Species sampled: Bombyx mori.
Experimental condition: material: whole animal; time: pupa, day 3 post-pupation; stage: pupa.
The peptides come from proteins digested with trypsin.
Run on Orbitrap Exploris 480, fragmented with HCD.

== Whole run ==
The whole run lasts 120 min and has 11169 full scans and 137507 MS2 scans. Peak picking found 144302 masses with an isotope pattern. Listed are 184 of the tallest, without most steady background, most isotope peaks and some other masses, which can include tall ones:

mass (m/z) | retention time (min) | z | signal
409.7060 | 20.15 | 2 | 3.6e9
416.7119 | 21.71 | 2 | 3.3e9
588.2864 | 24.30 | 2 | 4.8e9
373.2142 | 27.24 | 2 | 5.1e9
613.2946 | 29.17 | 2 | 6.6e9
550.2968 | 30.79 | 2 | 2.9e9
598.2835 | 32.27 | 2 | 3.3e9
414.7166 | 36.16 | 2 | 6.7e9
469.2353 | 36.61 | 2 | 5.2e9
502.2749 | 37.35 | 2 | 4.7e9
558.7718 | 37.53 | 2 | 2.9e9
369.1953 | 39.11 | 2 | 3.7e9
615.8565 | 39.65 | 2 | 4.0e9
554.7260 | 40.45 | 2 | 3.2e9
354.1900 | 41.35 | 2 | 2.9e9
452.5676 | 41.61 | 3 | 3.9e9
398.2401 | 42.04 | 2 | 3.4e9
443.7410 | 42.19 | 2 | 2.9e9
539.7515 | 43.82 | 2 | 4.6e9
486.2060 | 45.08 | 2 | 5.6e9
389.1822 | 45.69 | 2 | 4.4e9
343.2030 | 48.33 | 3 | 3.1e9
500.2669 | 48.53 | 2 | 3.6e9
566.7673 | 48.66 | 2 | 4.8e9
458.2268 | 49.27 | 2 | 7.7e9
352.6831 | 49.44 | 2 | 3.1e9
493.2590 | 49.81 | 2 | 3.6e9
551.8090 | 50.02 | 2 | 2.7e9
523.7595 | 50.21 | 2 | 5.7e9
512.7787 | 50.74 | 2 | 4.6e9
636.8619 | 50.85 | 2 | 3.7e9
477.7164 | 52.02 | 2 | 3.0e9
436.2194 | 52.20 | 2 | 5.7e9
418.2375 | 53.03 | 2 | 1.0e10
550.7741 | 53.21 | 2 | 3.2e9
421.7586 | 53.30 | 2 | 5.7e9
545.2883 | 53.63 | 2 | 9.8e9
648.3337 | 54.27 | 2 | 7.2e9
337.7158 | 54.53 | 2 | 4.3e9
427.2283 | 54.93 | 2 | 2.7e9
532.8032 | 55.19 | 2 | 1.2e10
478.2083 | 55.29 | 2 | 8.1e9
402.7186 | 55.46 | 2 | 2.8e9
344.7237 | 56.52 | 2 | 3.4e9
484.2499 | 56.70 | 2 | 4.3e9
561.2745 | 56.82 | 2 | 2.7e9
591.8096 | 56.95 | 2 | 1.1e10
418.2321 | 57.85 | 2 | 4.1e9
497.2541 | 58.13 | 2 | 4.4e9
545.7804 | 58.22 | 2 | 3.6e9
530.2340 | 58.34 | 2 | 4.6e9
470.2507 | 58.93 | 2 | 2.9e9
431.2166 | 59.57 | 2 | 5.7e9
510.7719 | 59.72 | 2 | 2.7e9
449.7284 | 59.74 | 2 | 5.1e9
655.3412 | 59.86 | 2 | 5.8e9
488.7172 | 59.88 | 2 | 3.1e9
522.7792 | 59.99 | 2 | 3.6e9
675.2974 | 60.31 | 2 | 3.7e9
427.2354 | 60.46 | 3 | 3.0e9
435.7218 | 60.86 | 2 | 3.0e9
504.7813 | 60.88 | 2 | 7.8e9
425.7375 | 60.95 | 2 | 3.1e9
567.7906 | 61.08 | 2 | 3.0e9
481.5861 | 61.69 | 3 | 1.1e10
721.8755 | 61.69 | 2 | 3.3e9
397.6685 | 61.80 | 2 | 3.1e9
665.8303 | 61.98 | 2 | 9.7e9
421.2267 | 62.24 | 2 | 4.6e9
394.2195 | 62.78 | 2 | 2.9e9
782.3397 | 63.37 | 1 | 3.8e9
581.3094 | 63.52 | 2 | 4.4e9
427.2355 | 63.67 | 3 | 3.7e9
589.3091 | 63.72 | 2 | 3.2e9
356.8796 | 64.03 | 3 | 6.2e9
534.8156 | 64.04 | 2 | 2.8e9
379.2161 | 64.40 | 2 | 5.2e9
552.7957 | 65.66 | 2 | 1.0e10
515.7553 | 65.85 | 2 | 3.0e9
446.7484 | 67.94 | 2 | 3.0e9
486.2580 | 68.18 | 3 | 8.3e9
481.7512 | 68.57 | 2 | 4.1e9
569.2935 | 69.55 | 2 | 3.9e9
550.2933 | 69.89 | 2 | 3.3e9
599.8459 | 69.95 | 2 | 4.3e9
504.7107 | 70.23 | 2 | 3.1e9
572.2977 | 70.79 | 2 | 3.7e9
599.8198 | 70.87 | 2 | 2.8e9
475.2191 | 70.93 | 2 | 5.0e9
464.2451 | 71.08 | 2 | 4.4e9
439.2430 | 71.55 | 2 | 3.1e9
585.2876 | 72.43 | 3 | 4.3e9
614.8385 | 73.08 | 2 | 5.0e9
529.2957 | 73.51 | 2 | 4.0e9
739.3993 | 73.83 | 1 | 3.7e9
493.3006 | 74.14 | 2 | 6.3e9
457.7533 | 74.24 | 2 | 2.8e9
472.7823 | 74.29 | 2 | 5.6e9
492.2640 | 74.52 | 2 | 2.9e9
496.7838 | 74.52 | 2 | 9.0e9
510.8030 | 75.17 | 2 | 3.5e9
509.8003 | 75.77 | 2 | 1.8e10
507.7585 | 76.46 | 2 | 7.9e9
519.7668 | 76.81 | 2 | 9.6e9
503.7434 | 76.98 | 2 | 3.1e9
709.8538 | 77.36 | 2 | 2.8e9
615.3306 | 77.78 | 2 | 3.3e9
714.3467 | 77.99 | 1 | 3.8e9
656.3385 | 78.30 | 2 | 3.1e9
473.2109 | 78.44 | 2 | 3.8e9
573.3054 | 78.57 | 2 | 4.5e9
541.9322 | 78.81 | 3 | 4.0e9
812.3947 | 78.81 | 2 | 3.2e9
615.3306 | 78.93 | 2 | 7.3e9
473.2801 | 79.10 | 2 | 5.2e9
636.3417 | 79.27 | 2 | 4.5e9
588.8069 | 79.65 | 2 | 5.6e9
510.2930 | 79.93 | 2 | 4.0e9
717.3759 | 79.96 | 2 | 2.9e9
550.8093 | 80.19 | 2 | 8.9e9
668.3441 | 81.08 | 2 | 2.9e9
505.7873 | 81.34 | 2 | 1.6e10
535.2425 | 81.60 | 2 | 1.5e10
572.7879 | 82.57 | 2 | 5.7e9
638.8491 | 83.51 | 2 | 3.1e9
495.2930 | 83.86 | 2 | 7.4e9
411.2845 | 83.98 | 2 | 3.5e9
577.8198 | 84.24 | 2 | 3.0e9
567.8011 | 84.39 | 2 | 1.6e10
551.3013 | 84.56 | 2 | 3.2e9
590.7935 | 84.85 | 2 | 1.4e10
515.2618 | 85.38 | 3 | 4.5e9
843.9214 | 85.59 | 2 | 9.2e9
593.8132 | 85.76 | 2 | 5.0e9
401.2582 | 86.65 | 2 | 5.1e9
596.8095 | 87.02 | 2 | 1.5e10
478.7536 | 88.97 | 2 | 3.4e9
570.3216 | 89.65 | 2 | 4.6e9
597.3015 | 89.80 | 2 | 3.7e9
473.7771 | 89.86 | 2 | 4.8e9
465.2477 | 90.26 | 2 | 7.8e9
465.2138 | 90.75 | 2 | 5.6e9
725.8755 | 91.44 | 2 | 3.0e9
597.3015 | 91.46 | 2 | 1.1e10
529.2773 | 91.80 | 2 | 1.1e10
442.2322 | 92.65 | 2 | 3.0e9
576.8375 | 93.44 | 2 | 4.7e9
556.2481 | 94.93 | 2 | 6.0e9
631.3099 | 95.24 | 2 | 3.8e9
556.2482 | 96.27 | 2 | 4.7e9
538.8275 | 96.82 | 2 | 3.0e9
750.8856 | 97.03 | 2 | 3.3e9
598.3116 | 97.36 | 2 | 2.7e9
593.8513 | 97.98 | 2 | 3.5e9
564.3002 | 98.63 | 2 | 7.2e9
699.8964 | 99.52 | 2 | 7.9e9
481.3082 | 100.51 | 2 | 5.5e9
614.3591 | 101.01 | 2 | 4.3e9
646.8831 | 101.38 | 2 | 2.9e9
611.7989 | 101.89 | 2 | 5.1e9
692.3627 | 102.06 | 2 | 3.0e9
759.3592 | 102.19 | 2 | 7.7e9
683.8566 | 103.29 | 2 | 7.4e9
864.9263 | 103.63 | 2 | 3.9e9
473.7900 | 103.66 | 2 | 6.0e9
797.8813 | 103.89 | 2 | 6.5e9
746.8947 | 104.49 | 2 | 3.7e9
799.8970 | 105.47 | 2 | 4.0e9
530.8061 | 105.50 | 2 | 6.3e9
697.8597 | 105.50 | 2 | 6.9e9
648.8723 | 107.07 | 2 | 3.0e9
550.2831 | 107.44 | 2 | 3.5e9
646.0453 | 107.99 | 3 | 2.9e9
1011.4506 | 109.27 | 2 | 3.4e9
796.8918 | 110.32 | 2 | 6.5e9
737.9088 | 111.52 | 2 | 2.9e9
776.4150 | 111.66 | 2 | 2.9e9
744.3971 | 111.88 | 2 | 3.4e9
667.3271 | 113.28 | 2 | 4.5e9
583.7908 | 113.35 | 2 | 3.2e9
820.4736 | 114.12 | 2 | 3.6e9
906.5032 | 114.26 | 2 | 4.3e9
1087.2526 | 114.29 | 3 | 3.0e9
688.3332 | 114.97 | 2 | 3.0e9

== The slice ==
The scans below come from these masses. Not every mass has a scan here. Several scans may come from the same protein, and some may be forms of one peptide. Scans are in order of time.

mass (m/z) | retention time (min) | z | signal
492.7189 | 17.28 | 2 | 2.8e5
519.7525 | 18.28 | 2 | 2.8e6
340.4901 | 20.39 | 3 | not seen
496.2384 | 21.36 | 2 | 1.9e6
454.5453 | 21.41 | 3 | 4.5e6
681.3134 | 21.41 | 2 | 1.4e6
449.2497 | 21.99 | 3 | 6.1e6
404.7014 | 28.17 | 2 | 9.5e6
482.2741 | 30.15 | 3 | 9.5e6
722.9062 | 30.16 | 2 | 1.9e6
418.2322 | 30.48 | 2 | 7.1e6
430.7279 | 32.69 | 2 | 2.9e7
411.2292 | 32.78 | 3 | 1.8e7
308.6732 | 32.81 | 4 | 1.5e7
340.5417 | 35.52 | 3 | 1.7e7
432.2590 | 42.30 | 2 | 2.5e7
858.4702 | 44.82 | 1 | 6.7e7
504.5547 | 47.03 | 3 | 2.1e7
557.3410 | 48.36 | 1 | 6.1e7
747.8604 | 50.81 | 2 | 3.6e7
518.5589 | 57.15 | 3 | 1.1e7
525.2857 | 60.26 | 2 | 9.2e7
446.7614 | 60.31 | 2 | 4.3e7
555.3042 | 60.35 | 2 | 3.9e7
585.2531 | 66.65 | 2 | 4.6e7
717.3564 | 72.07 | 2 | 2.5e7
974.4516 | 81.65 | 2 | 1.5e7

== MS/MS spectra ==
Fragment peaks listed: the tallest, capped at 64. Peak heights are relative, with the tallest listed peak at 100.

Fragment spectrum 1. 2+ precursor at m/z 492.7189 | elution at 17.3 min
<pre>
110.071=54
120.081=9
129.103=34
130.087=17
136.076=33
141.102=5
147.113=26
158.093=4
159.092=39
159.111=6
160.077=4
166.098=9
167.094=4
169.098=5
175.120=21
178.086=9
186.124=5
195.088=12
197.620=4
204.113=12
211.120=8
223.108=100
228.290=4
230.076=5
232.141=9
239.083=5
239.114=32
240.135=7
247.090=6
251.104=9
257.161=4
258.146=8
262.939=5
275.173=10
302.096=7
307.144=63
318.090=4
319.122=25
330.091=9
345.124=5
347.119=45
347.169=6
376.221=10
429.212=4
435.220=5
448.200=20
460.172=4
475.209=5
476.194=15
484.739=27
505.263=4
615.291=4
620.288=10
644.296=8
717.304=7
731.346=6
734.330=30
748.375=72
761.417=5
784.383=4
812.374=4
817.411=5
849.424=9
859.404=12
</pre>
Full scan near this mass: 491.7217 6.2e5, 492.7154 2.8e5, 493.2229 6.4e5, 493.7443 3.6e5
Fragment ions: y1 +K 147.113, y2 +Q 275.173, y3 +T 376.221, y4 +E 505.263, y5 +D 620.288, y6 +N 734.330, b2 +SY 251.104, y1-18 129.103, y1-17 130.087, y2-18 257.161, y2-17 258.146, y6-17 717.304, a2 223.108, int NDET 460.172, imm Y 136.076
Leading candidate: SYNDETQK
Assignment confidence: 0.99
From: Glucosidase 2 subunit beta (101746261, L8B6C5)

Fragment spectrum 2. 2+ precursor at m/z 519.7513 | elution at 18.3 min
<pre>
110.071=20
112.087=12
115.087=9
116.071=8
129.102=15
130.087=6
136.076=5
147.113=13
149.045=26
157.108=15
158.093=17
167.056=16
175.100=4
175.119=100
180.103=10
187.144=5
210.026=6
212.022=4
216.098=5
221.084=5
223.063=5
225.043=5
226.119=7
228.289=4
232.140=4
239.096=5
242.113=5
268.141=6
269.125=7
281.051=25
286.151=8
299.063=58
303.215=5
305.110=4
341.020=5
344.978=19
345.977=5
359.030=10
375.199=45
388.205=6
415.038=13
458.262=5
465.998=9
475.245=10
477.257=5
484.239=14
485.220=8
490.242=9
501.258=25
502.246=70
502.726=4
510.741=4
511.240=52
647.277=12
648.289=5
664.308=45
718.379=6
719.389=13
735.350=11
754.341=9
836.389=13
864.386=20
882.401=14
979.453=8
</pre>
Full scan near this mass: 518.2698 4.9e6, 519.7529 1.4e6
Fragment ions: y1 +R 175.119, y3 +AE 375.199, y6 +YTD 754.341, y7 +Q 882.401, b5 664.308, b6 +A 735.350, b7 +E 864.386, y1-18 157.108, y1-17 158.093, y2-18 286.151, b2-17 268.141, b5-17 647.277, a7 836.389, parent-18^2 510.741, parent-17^2 511.240, imm R-17 112.087, imm Y 136.076
Leading candidate: RQYTDAER
Assignment confidence: 0.99
From: Glucosidase 2 subunit beta (101746261, L8B6C5)

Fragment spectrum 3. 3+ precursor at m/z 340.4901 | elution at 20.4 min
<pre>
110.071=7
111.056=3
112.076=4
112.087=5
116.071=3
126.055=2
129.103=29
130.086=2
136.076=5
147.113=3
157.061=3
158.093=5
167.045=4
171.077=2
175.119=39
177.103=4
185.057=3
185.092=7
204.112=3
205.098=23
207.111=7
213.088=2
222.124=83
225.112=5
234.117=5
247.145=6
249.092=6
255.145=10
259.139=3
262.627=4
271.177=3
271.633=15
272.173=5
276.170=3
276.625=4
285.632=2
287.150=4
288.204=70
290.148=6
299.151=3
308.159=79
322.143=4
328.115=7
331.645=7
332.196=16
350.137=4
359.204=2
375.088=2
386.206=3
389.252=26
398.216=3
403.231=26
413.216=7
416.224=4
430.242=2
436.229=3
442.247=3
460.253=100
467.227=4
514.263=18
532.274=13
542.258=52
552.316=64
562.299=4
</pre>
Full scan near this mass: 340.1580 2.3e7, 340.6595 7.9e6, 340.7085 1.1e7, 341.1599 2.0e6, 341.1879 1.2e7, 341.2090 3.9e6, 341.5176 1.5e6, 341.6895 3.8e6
Fragment ions: y1 +R 175.119, y3 +FN 436.229, y4^2 +H 287.150, y1-17 158.093, imm H 110.071, imm R-17 112.087
Leading candidate: ESTEHFNR
Assignment confidence: 0.90
From: Glucosidase 2 subunit beta (101746261, L8B6C5)

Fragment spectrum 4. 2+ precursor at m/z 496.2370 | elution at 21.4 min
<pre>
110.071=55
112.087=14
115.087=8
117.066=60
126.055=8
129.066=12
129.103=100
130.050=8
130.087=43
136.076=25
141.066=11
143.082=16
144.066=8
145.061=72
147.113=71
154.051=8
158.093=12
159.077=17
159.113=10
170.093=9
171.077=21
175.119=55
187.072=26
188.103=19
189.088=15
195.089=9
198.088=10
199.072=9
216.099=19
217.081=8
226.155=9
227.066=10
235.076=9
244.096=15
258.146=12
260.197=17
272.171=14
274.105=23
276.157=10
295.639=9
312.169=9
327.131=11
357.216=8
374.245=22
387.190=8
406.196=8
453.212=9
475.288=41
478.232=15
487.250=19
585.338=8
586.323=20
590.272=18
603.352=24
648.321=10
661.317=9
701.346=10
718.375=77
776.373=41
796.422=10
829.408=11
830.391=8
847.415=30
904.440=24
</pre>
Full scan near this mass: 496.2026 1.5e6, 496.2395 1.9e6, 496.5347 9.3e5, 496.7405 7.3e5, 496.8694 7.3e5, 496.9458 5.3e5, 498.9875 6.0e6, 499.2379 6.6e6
Fragment ions: y1 +K 147.113, y2 +L 260.197, y3 +N 374.245, y4 +T 475.288, y5 +Q 603.352, y6 +D 718.375, y7 +E 847.415, y8 +G 904.440, b2 +SG 145.061, b3 +E 274.105, y1-18 129.103, y1-17 130.087, y3-17 357.216, y5-18 585.338, y5-17 586.323, y6-17 701.346, y7-18 829.408, y7-17 830.391, a2 117.066, int GE-28 159.077, int GE 187.072, int TN-28 188.103, int TN-18 198.088, int TN 216.099, int DQ 244.096
Leading candidate: SGEDQTNLK
Assignment confidence: 0.99
From: Saccharopine dehydrogenase NADP binding domain-containing protein (A0A8R2LX90)

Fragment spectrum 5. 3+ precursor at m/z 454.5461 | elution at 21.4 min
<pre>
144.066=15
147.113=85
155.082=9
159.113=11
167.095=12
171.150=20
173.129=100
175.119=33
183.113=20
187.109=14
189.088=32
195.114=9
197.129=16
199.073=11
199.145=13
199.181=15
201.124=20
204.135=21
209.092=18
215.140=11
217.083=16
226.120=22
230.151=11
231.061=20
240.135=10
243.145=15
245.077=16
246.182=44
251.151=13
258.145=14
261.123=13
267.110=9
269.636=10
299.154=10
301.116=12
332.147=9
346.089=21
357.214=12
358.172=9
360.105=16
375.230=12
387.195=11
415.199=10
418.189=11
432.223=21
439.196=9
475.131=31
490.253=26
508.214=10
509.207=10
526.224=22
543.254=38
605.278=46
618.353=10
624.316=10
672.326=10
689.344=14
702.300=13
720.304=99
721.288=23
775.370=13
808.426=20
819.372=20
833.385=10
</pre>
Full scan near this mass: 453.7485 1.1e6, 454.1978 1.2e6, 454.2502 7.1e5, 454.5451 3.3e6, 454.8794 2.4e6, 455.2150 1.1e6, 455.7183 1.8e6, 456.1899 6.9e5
Fragment ions: y1 +K 147.113, y2 +V 246.182, y3 +E 375.230, y4 +D 490.253, y5 +D 605.278, y6 +D 720.304, y7 +V 819.372, b2 +NK 243.145, b3 +D 358.172, b4 +G 415.199, b5 +Q 543.254, y3-18 357.214, y6-18 702.300, b2-17 226.120, b5-17 526.224, b6-18 624.316, int DGQ 301.116, int DDD 346.089, int DDE 360.105, int DDDE 475.131
Leading candidate: NKDGQVDDDEVK
Assignment confidence: 0.99
From: Glucosidase 2 subunit beta (101746261, L8B6C5)

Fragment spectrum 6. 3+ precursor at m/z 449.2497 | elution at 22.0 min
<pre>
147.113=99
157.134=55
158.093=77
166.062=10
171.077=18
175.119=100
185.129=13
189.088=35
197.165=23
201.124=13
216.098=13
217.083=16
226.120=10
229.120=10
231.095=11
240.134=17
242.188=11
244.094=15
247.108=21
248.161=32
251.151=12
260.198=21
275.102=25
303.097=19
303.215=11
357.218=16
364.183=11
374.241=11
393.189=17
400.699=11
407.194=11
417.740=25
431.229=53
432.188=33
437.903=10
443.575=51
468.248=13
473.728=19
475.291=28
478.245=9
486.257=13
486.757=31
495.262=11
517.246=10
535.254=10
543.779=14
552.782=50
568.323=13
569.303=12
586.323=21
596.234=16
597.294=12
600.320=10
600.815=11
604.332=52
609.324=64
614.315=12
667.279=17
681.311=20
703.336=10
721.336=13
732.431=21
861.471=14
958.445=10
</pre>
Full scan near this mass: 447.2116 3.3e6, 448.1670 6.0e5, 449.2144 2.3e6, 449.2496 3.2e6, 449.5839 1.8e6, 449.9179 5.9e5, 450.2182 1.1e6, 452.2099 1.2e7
Fragment ions: y1 +K 147.113, y2 +L 260.198, y3 +N 374.241, y4 +T 475.291, y5 +E 604.332, y6 +K 732.431, y7 +E 861.471, y9^2 +DQ 552.782, y10^2 +L 609.324, b2 +KL 242.188, b3 +D 357.218, b5 +QE 614.315, b8^2 +KET 486.757, b9^2 +N 543.779, b10^2 +L 600.320, y5-18 586.323, y10-17^2 600.815, b4-17 468.248, b5-17 597.294, b8-17^2 478.245, parent-17^3 443.575, int LD-28 201.124, int TN 216.098, int LD 229.120, int DQ 244.094
Leading candidate: KLDQEKETNLK
Assignment confidence: 0.99
From: Glucosidase 2 subunit beta (101746261, L8B6C5)

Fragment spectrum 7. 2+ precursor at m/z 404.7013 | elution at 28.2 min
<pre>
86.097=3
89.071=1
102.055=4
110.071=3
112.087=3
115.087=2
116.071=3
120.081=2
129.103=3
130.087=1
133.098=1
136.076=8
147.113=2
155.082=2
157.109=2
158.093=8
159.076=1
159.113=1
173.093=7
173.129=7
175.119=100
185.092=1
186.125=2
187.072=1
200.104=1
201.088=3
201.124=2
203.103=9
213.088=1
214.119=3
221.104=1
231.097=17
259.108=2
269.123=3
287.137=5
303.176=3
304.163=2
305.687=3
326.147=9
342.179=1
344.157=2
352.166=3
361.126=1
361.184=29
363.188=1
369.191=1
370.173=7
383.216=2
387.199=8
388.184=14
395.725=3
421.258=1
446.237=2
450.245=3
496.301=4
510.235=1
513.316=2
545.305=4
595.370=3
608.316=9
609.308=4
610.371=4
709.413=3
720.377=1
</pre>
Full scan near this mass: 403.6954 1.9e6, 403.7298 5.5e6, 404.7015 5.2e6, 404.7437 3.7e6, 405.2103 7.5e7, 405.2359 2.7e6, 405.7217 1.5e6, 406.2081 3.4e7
Fragment ions: y1 +R 175.119, y3 +AG 303.176, y4 +F 450.245, y6 +GT 608.316, b2 +AE 201.088, y1-18 157.109, y1-17 158.093, a2 173.093, imm E 102.055, imm R-17 112.087, imm F 120.081
Leading candidate: AEGTFAGR
Assignment confidence: 0.90
From: Cytochrome c oxidase subunit (101739128, A0A8R2AN01)

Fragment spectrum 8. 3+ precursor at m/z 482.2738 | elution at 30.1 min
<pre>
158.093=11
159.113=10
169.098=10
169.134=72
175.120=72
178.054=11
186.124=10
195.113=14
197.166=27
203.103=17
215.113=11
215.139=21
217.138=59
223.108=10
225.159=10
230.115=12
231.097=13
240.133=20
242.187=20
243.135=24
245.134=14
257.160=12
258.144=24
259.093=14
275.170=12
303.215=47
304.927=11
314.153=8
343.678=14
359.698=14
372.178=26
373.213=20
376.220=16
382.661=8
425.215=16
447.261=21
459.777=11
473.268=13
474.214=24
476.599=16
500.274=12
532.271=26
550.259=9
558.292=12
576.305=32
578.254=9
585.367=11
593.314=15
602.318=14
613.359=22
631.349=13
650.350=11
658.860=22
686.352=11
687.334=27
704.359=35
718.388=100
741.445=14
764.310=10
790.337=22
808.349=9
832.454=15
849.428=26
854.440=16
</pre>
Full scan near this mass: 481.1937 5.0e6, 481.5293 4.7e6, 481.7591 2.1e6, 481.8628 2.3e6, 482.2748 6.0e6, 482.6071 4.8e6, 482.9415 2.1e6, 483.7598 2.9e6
Fragment ions: y2 +QK 275.170, y3 +T 376.220, y4 +A 447.261, y5 +E 576.305, y6 +Q 704.359, y7 +K 832.454, y8^2 +L 473.268, y10^2 +EE 602.318, y11^2 +L 658.860, b2 +KL 242.187, b4 +EE 500.274, b5 +L 613.359, b6 +K 741.445, y2-18 257.160, y2-17 258.144, y5-18 558.292, y6-18 686.352, y6-17 687.334, y6-18^2 343.678, y10-18^2 593.314, y11-17^2 650.350, b2-17 225.159, parent-17^3 476.599, int LEE 372.178
Leading candidate: KLEELKQEATQK
Assignment confidence: 0.99
From: Saccharopine dehydrogenase NADP binding domain-containing protein (A0A8R2LX90)

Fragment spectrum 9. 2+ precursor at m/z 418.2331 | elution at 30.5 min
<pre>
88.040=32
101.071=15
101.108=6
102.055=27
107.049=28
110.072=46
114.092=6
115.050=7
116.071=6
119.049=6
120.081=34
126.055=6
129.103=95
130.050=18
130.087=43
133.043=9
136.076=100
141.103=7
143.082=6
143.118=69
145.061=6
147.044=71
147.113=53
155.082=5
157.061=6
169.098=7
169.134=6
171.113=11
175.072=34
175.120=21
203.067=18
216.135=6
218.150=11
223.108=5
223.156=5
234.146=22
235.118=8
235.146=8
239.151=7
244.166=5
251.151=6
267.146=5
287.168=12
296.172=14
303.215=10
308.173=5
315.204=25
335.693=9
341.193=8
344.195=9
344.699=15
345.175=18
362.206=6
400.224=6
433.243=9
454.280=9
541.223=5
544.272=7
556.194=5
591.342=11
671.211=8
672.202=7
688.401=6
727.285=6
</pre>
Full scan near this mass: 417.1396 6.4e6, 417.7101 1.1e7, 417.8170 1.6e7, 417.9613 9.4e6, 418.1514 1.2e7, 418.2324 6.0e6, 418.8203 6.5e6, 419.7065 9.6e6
Fragment ions: y1 +K 147.113, y3 +GH 341.193, y4 +I 454.280, y5 +H 591.342, y5^2 296.172, y6 +P 688.401, y6^2 344.699, b6^2 345.175, y1-18 129.103, y1-17 130.087, y2-17 267.146, int HIG 308.173, imm K 101.108, imm H 110.072, imm F 120.081
Leading candidate: FPHIGHK
Assignment confidence: 0.95
From: Cuticle protein (A0A8R2M369)

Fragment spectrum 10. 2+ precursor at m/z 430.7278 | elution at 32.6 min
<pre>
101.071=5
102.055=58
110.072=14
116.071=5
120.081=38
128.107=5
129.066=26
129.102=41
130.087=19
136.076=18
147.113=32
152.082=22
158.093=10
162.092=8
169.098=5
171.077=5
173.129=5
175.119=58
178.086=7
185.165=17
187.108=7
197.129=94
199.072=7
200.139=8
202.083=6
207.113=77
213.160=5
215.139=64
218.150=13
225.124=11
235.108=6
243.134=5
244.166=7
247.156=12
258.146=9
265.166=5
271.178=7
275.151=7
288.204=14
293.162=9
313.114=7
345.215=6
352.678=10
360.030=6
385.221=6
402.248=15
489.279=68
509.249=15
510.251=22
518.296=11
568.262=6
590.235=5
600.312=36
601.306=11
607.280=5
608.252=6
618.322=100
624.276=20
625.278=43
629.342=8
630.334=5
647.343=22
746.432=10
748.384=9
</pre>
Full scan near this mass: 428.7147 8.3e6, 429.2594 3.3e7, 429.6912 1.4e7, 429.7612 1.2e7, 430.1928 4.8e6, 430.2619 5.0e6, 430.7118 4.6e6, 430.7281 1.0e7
Fragment ions: y1 +R 175.119, y2 +I 288.204, y3 +N 402.248, y4 +S 489.279, y5 +E 618.322, b2 +EI 243.134, y1-17 158.093, y2-17 271.178, y3-17 385.221, y5-18 600.312, b2-18 225.124, a1 102.055, a2 215.139
Leading candidate: EIESNIR
Assignment confidence: 0.90
From: Glucosidase 2 subunit beta (101746261, L8B6C5)

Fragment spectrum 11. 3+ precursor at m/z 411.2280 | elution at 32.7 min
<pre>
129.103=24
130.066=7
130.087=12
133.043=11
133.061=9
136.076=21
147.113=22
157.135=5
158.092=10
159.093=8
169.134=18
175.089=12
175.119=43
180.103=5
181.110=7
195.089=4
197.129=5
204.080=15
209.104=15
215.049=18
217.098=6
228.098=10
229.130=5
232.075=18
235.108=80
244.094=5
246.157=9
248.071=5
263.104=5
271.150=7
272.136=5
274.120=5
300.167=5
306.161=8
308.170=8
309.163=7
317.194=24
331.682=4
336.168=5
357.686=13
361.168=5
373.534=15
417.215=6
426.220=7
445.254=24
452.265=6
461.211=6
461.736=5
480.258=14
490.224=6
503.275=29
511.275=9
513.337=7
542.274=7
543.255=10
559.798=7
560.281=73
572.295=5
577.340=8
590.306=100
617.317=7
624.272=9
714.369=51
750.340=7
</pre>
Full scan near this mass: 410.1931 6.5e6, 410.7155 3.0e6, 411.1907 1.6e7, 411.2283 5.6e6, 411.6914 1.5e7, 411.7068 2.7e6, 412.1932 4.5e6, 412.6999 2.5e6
Fragment ions: y1 +R 175.119, y2 +A 246.157, y3 +A 317.194, y4 +Y 480.258, y5 +H 617.317, y5^2 309.163, y6 +P 714.369, y6^2 357.686, y7^2 +H 426.220, y8^2 +A 461.736, y9^2 +V 511.275, y10^2 +P 559.798, y10^3 373.534, y1-17 158.092, y2-17 229.130, y3-17 300.167, int VAH 308.170, imm Y 136.076
Leading candidate: LPVAHPHYAAR
Assignment confidence: 0.99
From: Cuticle protein (A0A8R2M369)

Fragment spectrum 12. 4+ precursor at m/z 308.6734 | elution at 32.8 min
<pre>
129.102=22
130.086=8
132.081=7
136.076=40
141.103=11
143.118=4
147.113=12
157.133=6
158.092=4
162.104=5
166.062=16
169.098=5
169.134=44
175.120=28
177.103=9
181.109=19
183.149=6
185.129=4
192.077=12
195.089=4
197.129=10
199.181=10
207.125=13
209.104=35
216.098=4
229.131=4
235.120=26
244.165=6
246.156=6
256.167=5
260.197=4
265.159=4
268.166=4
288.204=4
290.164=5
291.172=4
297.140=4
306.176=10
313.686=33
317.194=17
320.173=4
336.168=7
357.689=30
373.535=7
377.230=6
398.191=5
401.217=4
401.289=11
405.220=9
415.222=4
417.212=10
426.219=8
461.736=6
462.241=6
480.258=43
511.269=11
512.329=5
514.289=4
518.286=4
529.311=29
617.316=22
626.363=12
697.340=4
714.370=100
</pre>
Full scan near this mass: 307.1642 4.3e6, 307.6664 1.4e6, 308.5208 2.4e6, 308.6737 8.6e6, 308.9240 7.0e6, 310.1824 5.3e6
Same neutral mass as scan 11, in a different charge state and at about the same time. The peaks in common include scan 11's y4, y5, y6, y6^2, y7^2, y8^2, y9^2 and y10^3.
Fragment ions: y1 +R 175.120, y2 +A 246.156, y3 +A 317.194, y4 +Y 480.258, y5 +H 617.316, y6 +P 714.370, y6^2 357.689, y7^2 +H 426.219, y8^2 +A 461.736, y9^2 +V 511.269, y10^3 +P 373.535, y1-17 158.092, y2-17 229.131, y6-17 697.340, a2 183.149, int PV-28 169.134, int AH-28 181.109, int PV 197.129, int HP-28 207.125, int AH 209.104, int HP 235.120, int PVA 268.166, imm Y 136.076, y8^2 isotope 462.241
Leading candidate: LPVAHPHYAAR
Assignment confidence: 0.99
From: Cuticle protein (A0A8R2M369)

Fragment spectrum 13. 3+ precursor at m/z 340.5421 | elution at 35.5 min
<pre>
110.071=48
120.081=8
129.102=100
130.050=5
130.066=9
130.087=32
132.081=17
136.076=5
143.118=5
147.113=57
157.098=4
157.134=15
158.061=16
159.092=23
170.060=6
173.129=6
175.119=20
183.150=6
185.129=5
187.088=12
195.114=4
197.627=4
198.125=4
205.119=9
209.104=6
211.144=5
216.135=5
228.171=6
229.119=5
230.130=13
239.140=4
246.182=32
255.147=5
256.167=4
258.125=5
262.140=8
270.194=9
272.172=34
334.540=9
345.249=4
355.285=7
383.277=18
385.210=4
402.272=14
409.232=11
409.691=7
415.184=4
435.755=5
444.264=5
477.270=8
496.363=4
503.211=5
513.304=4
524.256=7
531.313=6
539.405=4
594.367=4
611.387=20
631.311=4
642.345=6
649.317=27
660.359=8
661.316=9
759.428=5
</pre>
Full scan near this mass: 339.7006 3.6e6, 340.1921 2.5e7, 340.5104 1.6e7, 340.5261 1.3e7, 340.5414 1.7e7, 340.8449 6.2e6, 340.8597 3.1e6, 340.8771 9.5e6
Fragment ions: y1 +R 175.119, y2 +P 272.172, y3 +H 409.232, y3^2 205.119, y4 +D 524.256, b2 +RL 270.194, b3 +L 383.277, b4 +L 496.363, b5 +D 611.387, y2-17 255.147, b5-17 594.367, a3 355.285, parent-18^3 334.540, imm H 110.071
Leading candidate: RLLLDHPR
Assignment confidence: 0.99
From: Saccharopine dehydrogenase NADP binding domain-containing protein (A0A8R2LX90)
Probably mixed in: MKVEEGVVK (3+, m/z 340.19): y1 147.113, y2 246.182, y3 345.249, y4 402.272, y5 531.313, y6 660.359, y7 759.428

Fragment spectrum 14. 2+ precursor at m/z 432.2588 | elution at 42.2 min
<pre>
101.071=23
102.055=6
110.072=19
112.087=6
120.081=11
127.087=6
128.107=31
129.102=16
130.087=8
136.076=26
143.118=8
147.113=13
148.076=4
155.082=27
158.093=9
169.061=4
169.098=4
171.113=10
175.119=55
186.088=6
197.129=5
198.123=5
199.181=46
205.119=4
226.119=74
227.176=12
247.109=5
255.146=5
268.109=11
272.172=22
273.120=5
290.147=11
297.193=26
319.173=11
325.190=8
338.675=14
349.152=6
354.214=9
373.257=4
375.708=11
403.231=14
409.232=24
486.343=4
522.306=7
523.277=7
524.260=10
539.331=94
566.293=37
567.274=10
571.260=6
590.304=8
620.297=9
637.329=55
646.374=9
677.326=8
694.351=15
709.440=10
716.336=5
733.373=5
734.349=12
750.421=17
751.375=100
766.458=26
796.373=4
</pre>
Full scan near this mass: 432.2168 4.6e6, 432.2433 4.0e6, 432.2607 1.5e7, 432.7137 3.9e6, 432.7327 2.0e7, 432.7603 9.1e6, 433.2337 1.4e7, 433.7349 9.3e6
Compared with scan 13, this peptide measures about 156.10 Da lighter. The peaks in common include that scan's y1, y2, y3 and y4. Shifted by that mass: that scan's b3 to 227.176 (b2 here).
Fragment ions: y1 +R 175.119, y2 +P 272.172, y3 +H 409.232, y4 +D 524.260, y5^2 +L 319.173, y6 +L 750.421, b2 +LL 227.176, y1-17 158.093, y2-17 255.146, a2 199.181, imm H 110.072, imm R-17 112.087
Leading candidate: LLLDHPR
Assignment confidence: 0.95
From: Saccharopine dehydrogenase NADP binding domain-containing protein (A0A8R2LX90)
Probably mixed in: IGQYLDR (2+, m/z 432.73): b2 171.113, y2 290.147, y3 403.231, y4 566.293, y5 694.351, y6 751.375

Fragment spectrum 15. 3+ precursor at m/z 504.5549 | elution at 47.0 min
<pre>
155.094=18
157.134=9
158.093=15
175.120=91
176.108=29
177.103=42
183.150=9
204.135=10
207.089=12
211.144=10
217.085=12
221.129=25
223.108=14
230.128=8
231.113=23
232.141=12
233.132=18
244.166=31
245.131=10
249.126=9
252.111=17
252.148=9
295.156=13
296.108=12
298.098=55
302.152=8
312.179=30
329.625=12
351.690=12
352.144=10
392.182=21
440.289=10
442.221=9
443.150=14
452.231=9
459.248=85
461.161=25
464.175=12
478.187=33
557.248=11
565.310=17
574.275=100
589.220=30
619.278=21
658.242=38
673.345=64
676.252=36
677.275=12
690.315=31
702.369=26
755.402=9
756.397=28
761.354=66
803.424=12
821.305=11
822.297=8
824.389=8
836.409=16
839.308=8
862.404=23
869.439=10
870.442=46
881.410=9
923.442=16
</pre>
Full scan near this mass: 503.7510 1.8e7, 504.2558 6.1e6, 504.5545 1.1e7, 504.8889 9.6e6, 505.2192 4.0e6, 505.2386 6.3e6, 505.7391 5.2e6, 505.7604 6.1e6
Fragment ions: y1 +R 175.120, y2 +H 312.179, y3 +F 459.248, y3^2 230.128, y4 +D 574.275, y5 +V 673.345, y6 +Y 836.409, y7 +S 923.442, b2 +HC(+57.02) 298.098, b3 +Y 461.161, b4 +Q 589.220, b5 +S 676.252, y1-17 158.093, y2-17 295.156, y3-17 442.221, y4-17 557.248, b3-18 443.150, b5-18 658.242, b5-18^2 329.625, b6-18 821.305, b6-17 822.297
Leading candidate: HC(+57.02)YQSYVDFHR
Assignment confidence: 0.99
From: Cytochrome c oxidase subunit (101739128, A0A8R2AN01)

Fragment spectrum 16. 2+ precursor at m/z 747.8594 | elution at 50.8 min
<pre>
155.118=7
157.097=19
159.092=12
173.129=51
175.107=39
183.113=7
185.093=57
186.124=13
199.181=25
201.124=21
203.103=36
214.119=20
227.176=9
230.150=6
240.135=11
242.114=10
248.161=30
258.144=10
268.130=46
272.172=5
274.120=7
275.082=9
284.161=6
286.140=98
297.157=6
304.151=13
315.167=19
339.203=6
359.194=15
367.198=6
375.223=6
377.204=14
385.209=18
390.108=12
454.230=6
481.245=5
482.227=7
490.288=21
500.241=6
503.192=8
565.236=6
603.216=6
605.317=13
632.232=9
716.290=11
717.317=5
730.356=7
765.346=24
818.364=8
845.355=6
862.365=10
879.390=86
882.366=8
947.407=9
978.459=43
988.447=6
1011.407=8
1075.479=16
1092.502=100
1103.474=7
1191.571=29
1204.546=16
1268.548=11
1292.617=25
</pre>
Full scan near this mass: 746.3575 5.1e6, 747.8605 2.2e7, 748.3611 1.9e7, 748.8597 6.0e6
Fragment ions: y2 +TK 248.161, y3 +E 377.204, y4 +L 490.288, y5 +D 605.317, y6 +C(+57.02) 765.346, y7 +N 879.390, y8 +V 978.459, y9 +N 1092.502, y10 +V 1191.571, y11 +T 1292.617, b2 +TT 203.103, b3 +T 304.151, y2-18 230.150, y3-18 359.194, y7-17 862.365, y9-17 1075.479, b2-18 185.093, b3-18 286.140, b4-18 385.209, b5-17 500.241, a2 175.107, int TV-28 173.129, int TV-18 183.113, int VN-28 186.124, int TV 201.124, int VN 214.119, int NC(+57.02) 275.082, int TVN-18 297.157, int TVN 315.167, int NC(+57.02)D 390.108, int NC(+57.02)DL 503.192
Leading candidate: TTTVNVNC(+57.02)DLETK
Assignment confidence: 0.99
From: Glucosidase 2 subunit beta (101746261, L8B6C5)

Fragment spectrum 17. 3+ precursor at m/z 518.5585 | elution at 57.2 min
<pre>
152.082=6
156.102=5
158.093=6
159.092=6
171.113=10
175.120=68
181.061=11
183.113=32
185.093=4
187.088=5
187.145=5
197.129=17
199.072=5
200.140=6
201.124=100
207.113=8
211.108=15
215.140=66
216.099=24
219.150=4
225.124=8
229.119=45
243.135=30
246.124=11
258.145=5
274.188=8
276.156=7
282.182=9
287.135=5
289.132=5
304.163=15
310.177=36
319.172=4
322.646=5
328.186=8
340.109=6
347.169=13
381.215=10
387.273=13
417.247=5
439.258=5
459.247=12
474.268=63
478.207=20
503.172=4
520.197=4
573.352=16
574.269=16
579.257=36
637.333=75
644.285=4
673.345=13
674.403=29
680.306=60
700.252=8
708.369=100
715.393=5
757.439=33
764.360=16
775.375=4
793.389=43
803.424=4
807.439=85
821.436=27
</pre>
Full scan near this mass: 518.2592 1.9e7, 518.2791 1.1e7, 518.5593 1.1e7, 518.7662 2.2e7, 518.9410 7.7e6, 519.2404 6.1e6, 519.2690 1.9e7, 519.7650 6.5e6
Fragment ions: y1 +R 175.120, y3 +FH 459.247, y4 +D 574.269, y5 +V 673.345, b2 +(+42.01)-HC(+57.02) 340.109, b3 +Y 503.172, y1-17 158.093, b5-18 700.252, a1 152.082
Leading candidate: (+42.01)-HC(+57.02)YQSYVDFHR
Assignment confidence: 0.35
From: Cytochrome c oxidase subunit (101739128, A0A8R2AN01), if the peptide is right

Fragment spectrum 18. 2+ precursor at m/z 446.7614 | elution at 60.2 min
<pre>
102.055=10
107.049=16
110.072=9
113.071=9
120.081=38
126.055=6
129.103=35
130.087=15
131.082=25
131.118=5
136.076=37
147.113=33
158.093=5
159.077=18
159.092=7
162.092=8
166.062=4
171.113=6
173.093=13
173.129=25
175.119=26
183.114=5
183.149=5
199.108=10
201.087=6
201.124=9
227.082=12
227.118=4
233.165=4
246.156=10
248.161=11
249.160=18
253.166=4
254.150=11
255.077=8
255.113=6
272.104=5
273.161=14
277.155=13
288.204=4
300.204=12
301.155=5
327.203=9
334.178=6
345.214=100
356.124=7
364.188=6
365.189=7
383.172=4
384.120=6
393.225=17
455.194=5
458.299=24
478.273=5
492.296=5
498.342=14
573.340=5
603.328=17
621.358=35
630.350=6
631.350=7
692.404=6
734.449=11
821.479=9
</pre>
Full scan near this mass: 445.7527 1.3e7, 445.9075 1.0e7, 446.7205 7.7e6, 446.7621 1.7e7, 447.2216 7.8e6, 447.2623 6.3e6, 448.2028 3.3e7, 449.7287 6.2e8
Fragment ions: y1 +K 147.113, y2 +T 248.161, y3 +P 345.214, y4 +L 458.299, y5 +Y 621.358, y6 +L 734.449, y7 +S 821.479, b2 +AS 159.077, y1-18 129.103, y1-17 130.087, y3-18 327.203, b3-18 254.150, a2 131.082, int PT-28 171.113, int SL-28 173.129, int SL-18 183.114, int PT 199.108, int SL 201.124, int LY-28 249.160, int LY 277.155, int SLY 364.188, imm Y 136.076
Leading candidate: ASLYLPTK
Assignment confidence: 0.99
From: Glucosidase 2 subunit beta (101746261, L8B6C5)

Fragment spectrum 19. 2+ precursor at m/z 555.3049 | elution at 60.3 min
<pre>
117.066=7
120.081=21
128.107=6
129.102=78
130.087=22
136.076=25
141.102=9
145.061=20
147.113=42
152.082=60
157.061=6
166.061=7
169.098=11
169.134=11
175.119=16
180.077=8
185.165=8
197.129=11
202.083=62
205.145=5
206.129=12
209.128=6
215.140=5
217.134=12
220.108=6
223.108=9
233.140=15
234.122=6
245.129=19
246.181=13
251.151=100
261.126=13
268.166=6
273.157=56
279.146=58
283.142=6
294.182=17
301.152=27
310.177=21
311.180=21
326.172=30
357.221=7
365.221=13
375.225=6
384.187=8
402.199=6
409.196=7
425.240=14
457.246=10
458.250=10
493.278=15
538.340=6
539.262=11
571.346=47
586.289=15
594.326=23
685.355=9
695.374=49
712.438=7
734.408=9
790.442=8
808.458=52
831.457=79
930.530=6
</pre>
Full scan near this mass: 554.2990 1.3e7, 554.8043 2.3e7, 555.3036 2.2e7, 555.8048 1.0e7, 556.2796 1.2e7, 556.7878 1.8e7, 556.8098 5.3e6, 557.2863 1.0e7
Fragment ions: y1 +K 147.113, y2 +F 294.182, y3 +A 365.221, y5 +GA 493.278, y6 +T 594.326, y7 +T 695.374, y8 +L 808.458, b2 +SG 145.061, b3 +G 202.083, b4 +V 301.152, y1-18 129.102, y1-17 130.087, y8-18 790.442, b4-18 283.142, a2 117.066, a4 273.157, imm F 120.081
Leading candidate: SGGVLTTGAAFK with an M+1 precursor
Assignment confidence: 0.99
From: Saccharopine dehydrogenase NADP binding domain-containing protein (A0A8R2LX90)

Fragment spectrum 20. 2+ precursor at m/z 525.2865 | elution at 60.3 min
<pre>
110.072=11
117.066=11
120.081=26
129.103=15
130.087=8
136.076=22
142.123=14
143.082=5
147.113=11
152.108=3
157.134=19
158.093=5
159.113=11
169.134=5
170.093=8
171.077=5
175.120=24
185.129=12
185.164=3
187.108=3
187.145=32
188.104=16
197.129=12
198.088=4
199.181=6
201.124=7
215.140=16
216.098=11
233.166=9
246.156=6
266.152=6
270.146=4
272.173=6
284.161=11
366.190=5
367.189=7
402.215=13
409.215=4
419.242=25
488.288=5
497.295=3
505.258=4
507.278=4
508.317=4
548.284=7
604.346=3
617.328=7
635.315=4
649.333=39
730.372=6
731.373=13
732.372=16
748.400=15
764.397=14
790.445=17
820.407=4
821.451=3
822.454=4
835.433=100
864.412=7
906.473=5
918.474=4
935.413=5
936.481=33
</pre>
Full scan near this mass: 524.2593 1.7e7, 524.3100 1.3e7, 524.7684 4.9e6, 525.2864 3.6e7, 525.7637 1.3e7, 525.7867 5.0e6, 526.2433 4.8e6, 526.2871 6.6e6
Fragment ions: y1 +R 175.120, y3 +PF 419.242, y4 +E 548.284, y5 +T 649.333, y6 +V 748.400, y7 +S 835.433, y8 +T 936.481, b2 +IT 215.140, y1-17 158.093, y3-17 402.215, y6-17 731.373, y6-17^2 366.190, y7-18^2 409.215, y8-18 918.474, b2-18 197.129, b3-18 284.161, a2 187.145, int SV-28 159.113, int SV 187.108, int VT 201.124, imm F 120.081
Leading candidate: ITSVTEPFR
Assignment confidence: 0.99
From: Glucosidase 2 subunit beta (101746261, L8B6C5)

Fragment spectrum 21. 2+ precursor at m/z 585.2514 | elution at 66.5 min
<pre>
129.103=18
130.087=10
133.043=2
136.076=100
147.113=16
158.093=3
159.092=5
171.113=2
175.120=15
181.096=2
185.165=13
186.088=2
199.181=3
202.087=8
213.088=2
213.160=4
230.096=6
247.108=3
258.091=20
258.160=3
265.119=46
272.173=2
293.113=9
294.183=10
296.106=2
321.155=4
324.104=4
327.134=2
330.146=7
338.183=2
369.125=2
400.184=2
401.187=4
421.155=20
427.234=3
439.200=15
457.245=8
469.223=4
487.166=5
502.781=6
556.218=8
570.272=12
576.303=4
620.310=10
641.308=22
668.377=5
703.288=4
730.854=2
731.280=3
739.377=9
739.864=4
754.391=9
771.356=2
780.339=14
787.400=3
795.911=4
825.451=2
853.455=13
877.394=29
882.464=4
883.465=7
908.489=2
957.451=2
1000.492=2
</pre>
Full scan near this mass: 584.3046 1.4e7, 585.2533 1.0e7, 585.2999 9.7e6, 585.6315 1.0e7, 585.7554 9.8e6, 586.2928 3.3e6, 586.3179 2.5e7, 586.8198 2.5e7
Fragment ions: y1 +K 147.113, y2 +F 294.183, y3 +Y 457.245, y4 +Y 620.310, y5 +C(+57.02) 780.339, y6 +P 877.394, y6^2 439.200, b2 +YE 293.113, y1-18 129.103, y1-17 130.087, a2 265.119, int PC(+57.02)-28 230.096, int PC(+57.02) 258.091, int C(+57.02)Y-28 296.106, int C(+57.02)Y 324.104, int YY 327.134, int PC(+57.02)Y 421.155, int C(+57.02)YY 487.166, imm C(cam) 133.043, imm Y 136.076
Leading candidate: YEPC(+57.02)YYFK
Assignment confidence: 0.95
From: Cytochrome c oxidase subunit (101739128, A0A8R2AN01)
Probably mixed in: VLSRPDANM(+15.99)LATMYR (3+, m/z 585.30): y1 175.120, b2 213.160, y2 338.183, y3 469.223, y4 570.272, y5 641.308, b6 668.377, y6 754.391, b8 853.455, b9 1000.492

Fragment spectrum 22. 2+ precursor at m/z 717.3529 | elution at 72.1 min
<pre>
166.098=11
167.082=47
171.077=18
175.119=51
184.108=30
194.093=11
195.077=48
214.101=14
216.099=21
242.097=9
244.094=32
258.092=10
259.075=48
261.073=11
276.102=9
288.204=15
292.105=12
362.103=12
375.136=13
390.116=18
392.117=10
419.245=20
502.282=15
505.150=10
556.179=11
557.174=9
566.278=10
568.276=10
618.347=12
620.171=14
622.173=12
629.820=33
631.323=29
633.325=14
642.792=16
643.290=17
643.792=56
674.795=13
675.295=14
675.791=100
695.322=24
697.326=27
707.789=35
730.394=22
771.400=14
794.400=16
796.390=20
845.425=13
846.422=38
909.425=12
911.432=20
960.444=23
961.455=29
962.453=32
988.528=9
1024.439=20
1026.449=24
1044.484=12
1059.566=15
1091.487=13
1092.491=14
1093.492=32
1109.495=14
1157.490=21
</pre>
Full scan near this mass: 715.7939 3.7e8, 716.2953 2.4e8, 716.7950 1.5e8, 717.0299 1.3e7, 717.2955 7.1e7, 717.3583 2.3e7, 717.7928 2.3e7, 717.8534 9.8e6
Fragment ions: y5 618.347, y8 +EQL 988.528, y9 +A 1059.566, b2 +NE 244.094, b3 +M 375.136, a2 216.099
Leading candidate: NEMAEQLTQLEK
Assignment confidence: 0.90
From: Glucosidase 2 subunit beta (101746261, L8B6C5)
Probably mixed in: QM(+15.99)MDDVEM(+15.99)MIR (2+, m/z 715.79): y1 175.119, b2 276.102, y2 288.204, y3 419.245, y4 566.278, y5 695.322, y8 1024.439

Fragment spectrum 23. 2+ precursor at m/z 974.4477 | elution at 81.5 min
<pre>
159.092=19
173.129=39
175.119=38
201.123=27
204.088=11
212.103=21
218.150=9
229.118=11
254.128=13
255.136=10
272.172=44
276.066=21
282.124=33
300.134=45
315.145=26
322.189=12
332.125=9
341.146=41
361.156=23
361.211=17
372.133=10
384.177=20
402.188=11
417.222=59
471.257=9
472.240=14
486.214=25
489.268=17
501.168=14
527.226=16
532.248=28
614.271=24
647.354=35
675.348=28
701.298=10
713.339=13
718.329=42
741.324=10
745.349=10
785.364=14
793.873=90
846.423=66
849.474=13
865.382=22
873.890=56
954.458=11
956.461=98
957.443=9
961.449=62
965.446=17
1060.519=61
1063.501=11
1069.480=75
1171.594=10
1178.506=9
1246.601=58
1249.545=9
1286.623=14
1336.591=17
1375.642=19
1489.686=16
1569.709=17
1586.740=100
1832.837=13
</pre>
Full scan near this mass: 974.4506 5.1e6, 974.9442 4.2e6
Fragment ions: y1 +R 175.119, y3 +NQ 417.222, y4 +D 532.248, y5 +W 718.329, y6 +K 846.423, y7 +D 961.449, y8 +V 1060.519, y9 +W 1246.601, y10 +E 1375.642, y11 +N 1489.686, y11^2 745.349, y12 +P 1586.740, y12^2 793.873, y13^2 +C(+57.02) 873.890, b2 +SL 201.123, b3 +C(+57.02) 361.156, b6 +PNE 701.298, y12-17 1569.709, y12-17^2 785.364, y13-17^2 865.382, a2 173.129, int PN 212.103, int PNE 341.146, int C(+57.02)PN 372.133, int PNEW 527.226, int PNEWVD 741.324, imm W 159.092
Leading candidate: SLC(+57.02)PNEWVDKWDNQR with an M+1 precursor
Assignment confidence: 0.99
From: Cytochrome c oxidase subunit (101739128, A0A8R2AN01)

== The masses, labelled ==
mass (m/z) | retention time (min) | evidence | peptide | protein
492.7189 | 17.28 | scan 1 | SYNDETQK | Glucosidase 2 subunit beta (L8B6C5)
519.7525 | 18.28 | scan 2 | RQYTDAER | Glucosidase 2 subunit beta (L8B6C5)
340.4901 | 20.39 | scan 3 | ESTEHFNR | Glucosidase 2 subunit beta (L8B6C5)
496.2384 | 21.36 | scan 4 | SGEDQTNLK | Saccharopine dehydrogenase NADP binding domain-containing protein (A0A8R2LX90)
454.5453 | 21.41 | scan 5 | NKDGQVDDDEVK | Glucosidase 2 subunit beta (L8B6C5)
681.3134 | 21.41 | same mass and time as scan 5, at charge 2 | NKDGQVDDDEVK | Glucosidase 2 subunit beta (L8B6C5)
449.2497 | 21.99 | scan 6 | KLDQEKETNLK | Glucosidase 2 subunit beta (L8B6C5)
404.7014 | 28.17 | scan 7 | AEGTFAGR | Cytochrome c oxidase subunit (A0A8R2AN01)
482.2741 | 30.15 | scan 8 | KLEELKQEATQK | Saccharopine dehydrogenase NADP binding domain-containing protein (A0A8R2LX90)
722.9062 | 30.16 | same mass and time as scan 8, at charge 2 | KLEELKQEATQK | Saccharopine dehydrogenase NADP binding domain-containing protein (A0A8R2LX90)
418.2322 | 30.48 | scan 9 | FPHIGHK | Cuticle protein (A0A8R2M369)
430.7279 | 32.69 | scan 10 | EIESNIR | Glucosidase 2 subunit beta (L8B6C5)
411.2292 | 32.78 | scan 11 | LPVAHPHYAAR | Cuticle protein (A0A8R2M369)
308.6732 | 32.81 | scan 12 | LPVAHPHYAAR | Cuticle protein (A0A8R2M369)
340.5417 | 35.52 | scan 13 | RLLLDHPR | Saccharopine dehydrogenase NADP binding domain-containing protein (A0A8R2LX90)
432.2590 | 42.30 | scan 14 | LLLDHPR | Saccharopine dehydrogenase NADP binding domain-containing protein (A0A8R2LX90)
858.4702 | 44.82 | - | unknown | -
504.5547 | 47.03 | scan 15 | HC(+57.02)YQSYVDFHR | Cytochrome c oxidase subunit (A0A8R2AN01)
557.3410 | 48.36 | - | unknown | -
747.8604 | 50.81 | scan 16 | TTTVNVNC(+57.02)DLETK | Glucosidase 2 subunit beta (L8B6C5)
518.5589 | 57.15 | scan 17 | (+42.01)-HC(+57.02)YQSYVDFHR (only a guess) | Cytochrome c oxidase subunit (A0A8R2AN01), if the peptide is right
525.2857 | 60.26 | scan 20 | ITSVTEPFR | Glucosidase 2 subunit beta (L8B6C5)
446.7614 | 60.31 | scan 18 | ASLYLPTK | Glucosidase 2 subunit beta (L8B6C5)
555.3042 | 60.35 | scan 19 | SGGVLTTGAAFK with an M+1 precursor | Saccharopine dehydrogenase NADP binding domain-containing protein (A0A8R2LX90)
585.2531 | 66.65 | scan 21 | YEPC(+57.02)YYFK | Cytochrome c oxidase subunit (A0A8R2AN01)
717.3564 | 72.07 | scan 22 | NEMAEQLTQLEK | Glucosidase 2 subunit beta (L8B6C5)
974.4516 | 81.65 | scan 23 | SLC(+57.02)PNEWVDKWDNQR with an M+1 precursor | Cytochrome c oxidase subunit (A0A8R2AN01)

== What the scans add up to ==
- Scans 1, 2, 3, 5, 6, 10, 16, 18, 20 and 22: 10 peptides of Glucosidase 2 subunit beta (101746261, L8B6C5). These scans cover residues 39-46, 164-175, 216-234, 257-268, 354-361, 371-378, 382-388 and 474-495 of its 523 residues.
- Scans 4, 8, 13, 14 and 19: 5 peptides of Saccharopine dehydrogenase NADP binding domain-containing protein (A0A8R2LX90). These scans cover residues 44-64, 301-308 and 389-400 of its 423 residues.
- Scans 7, 15, 21 and 23: 4 peptides of Cytochrome c oxidase subunit (101739128, A0A8R2AN01). These scans cover residues 28-38, 47-54 and 59-81 of its 82 residues. Scan 17 may belong here too.
- Scans 9, 11 and 12: 2 peptides of Cuticle protein (A0A8R2M369). These scans cover residues 90-107 of its 693 residues.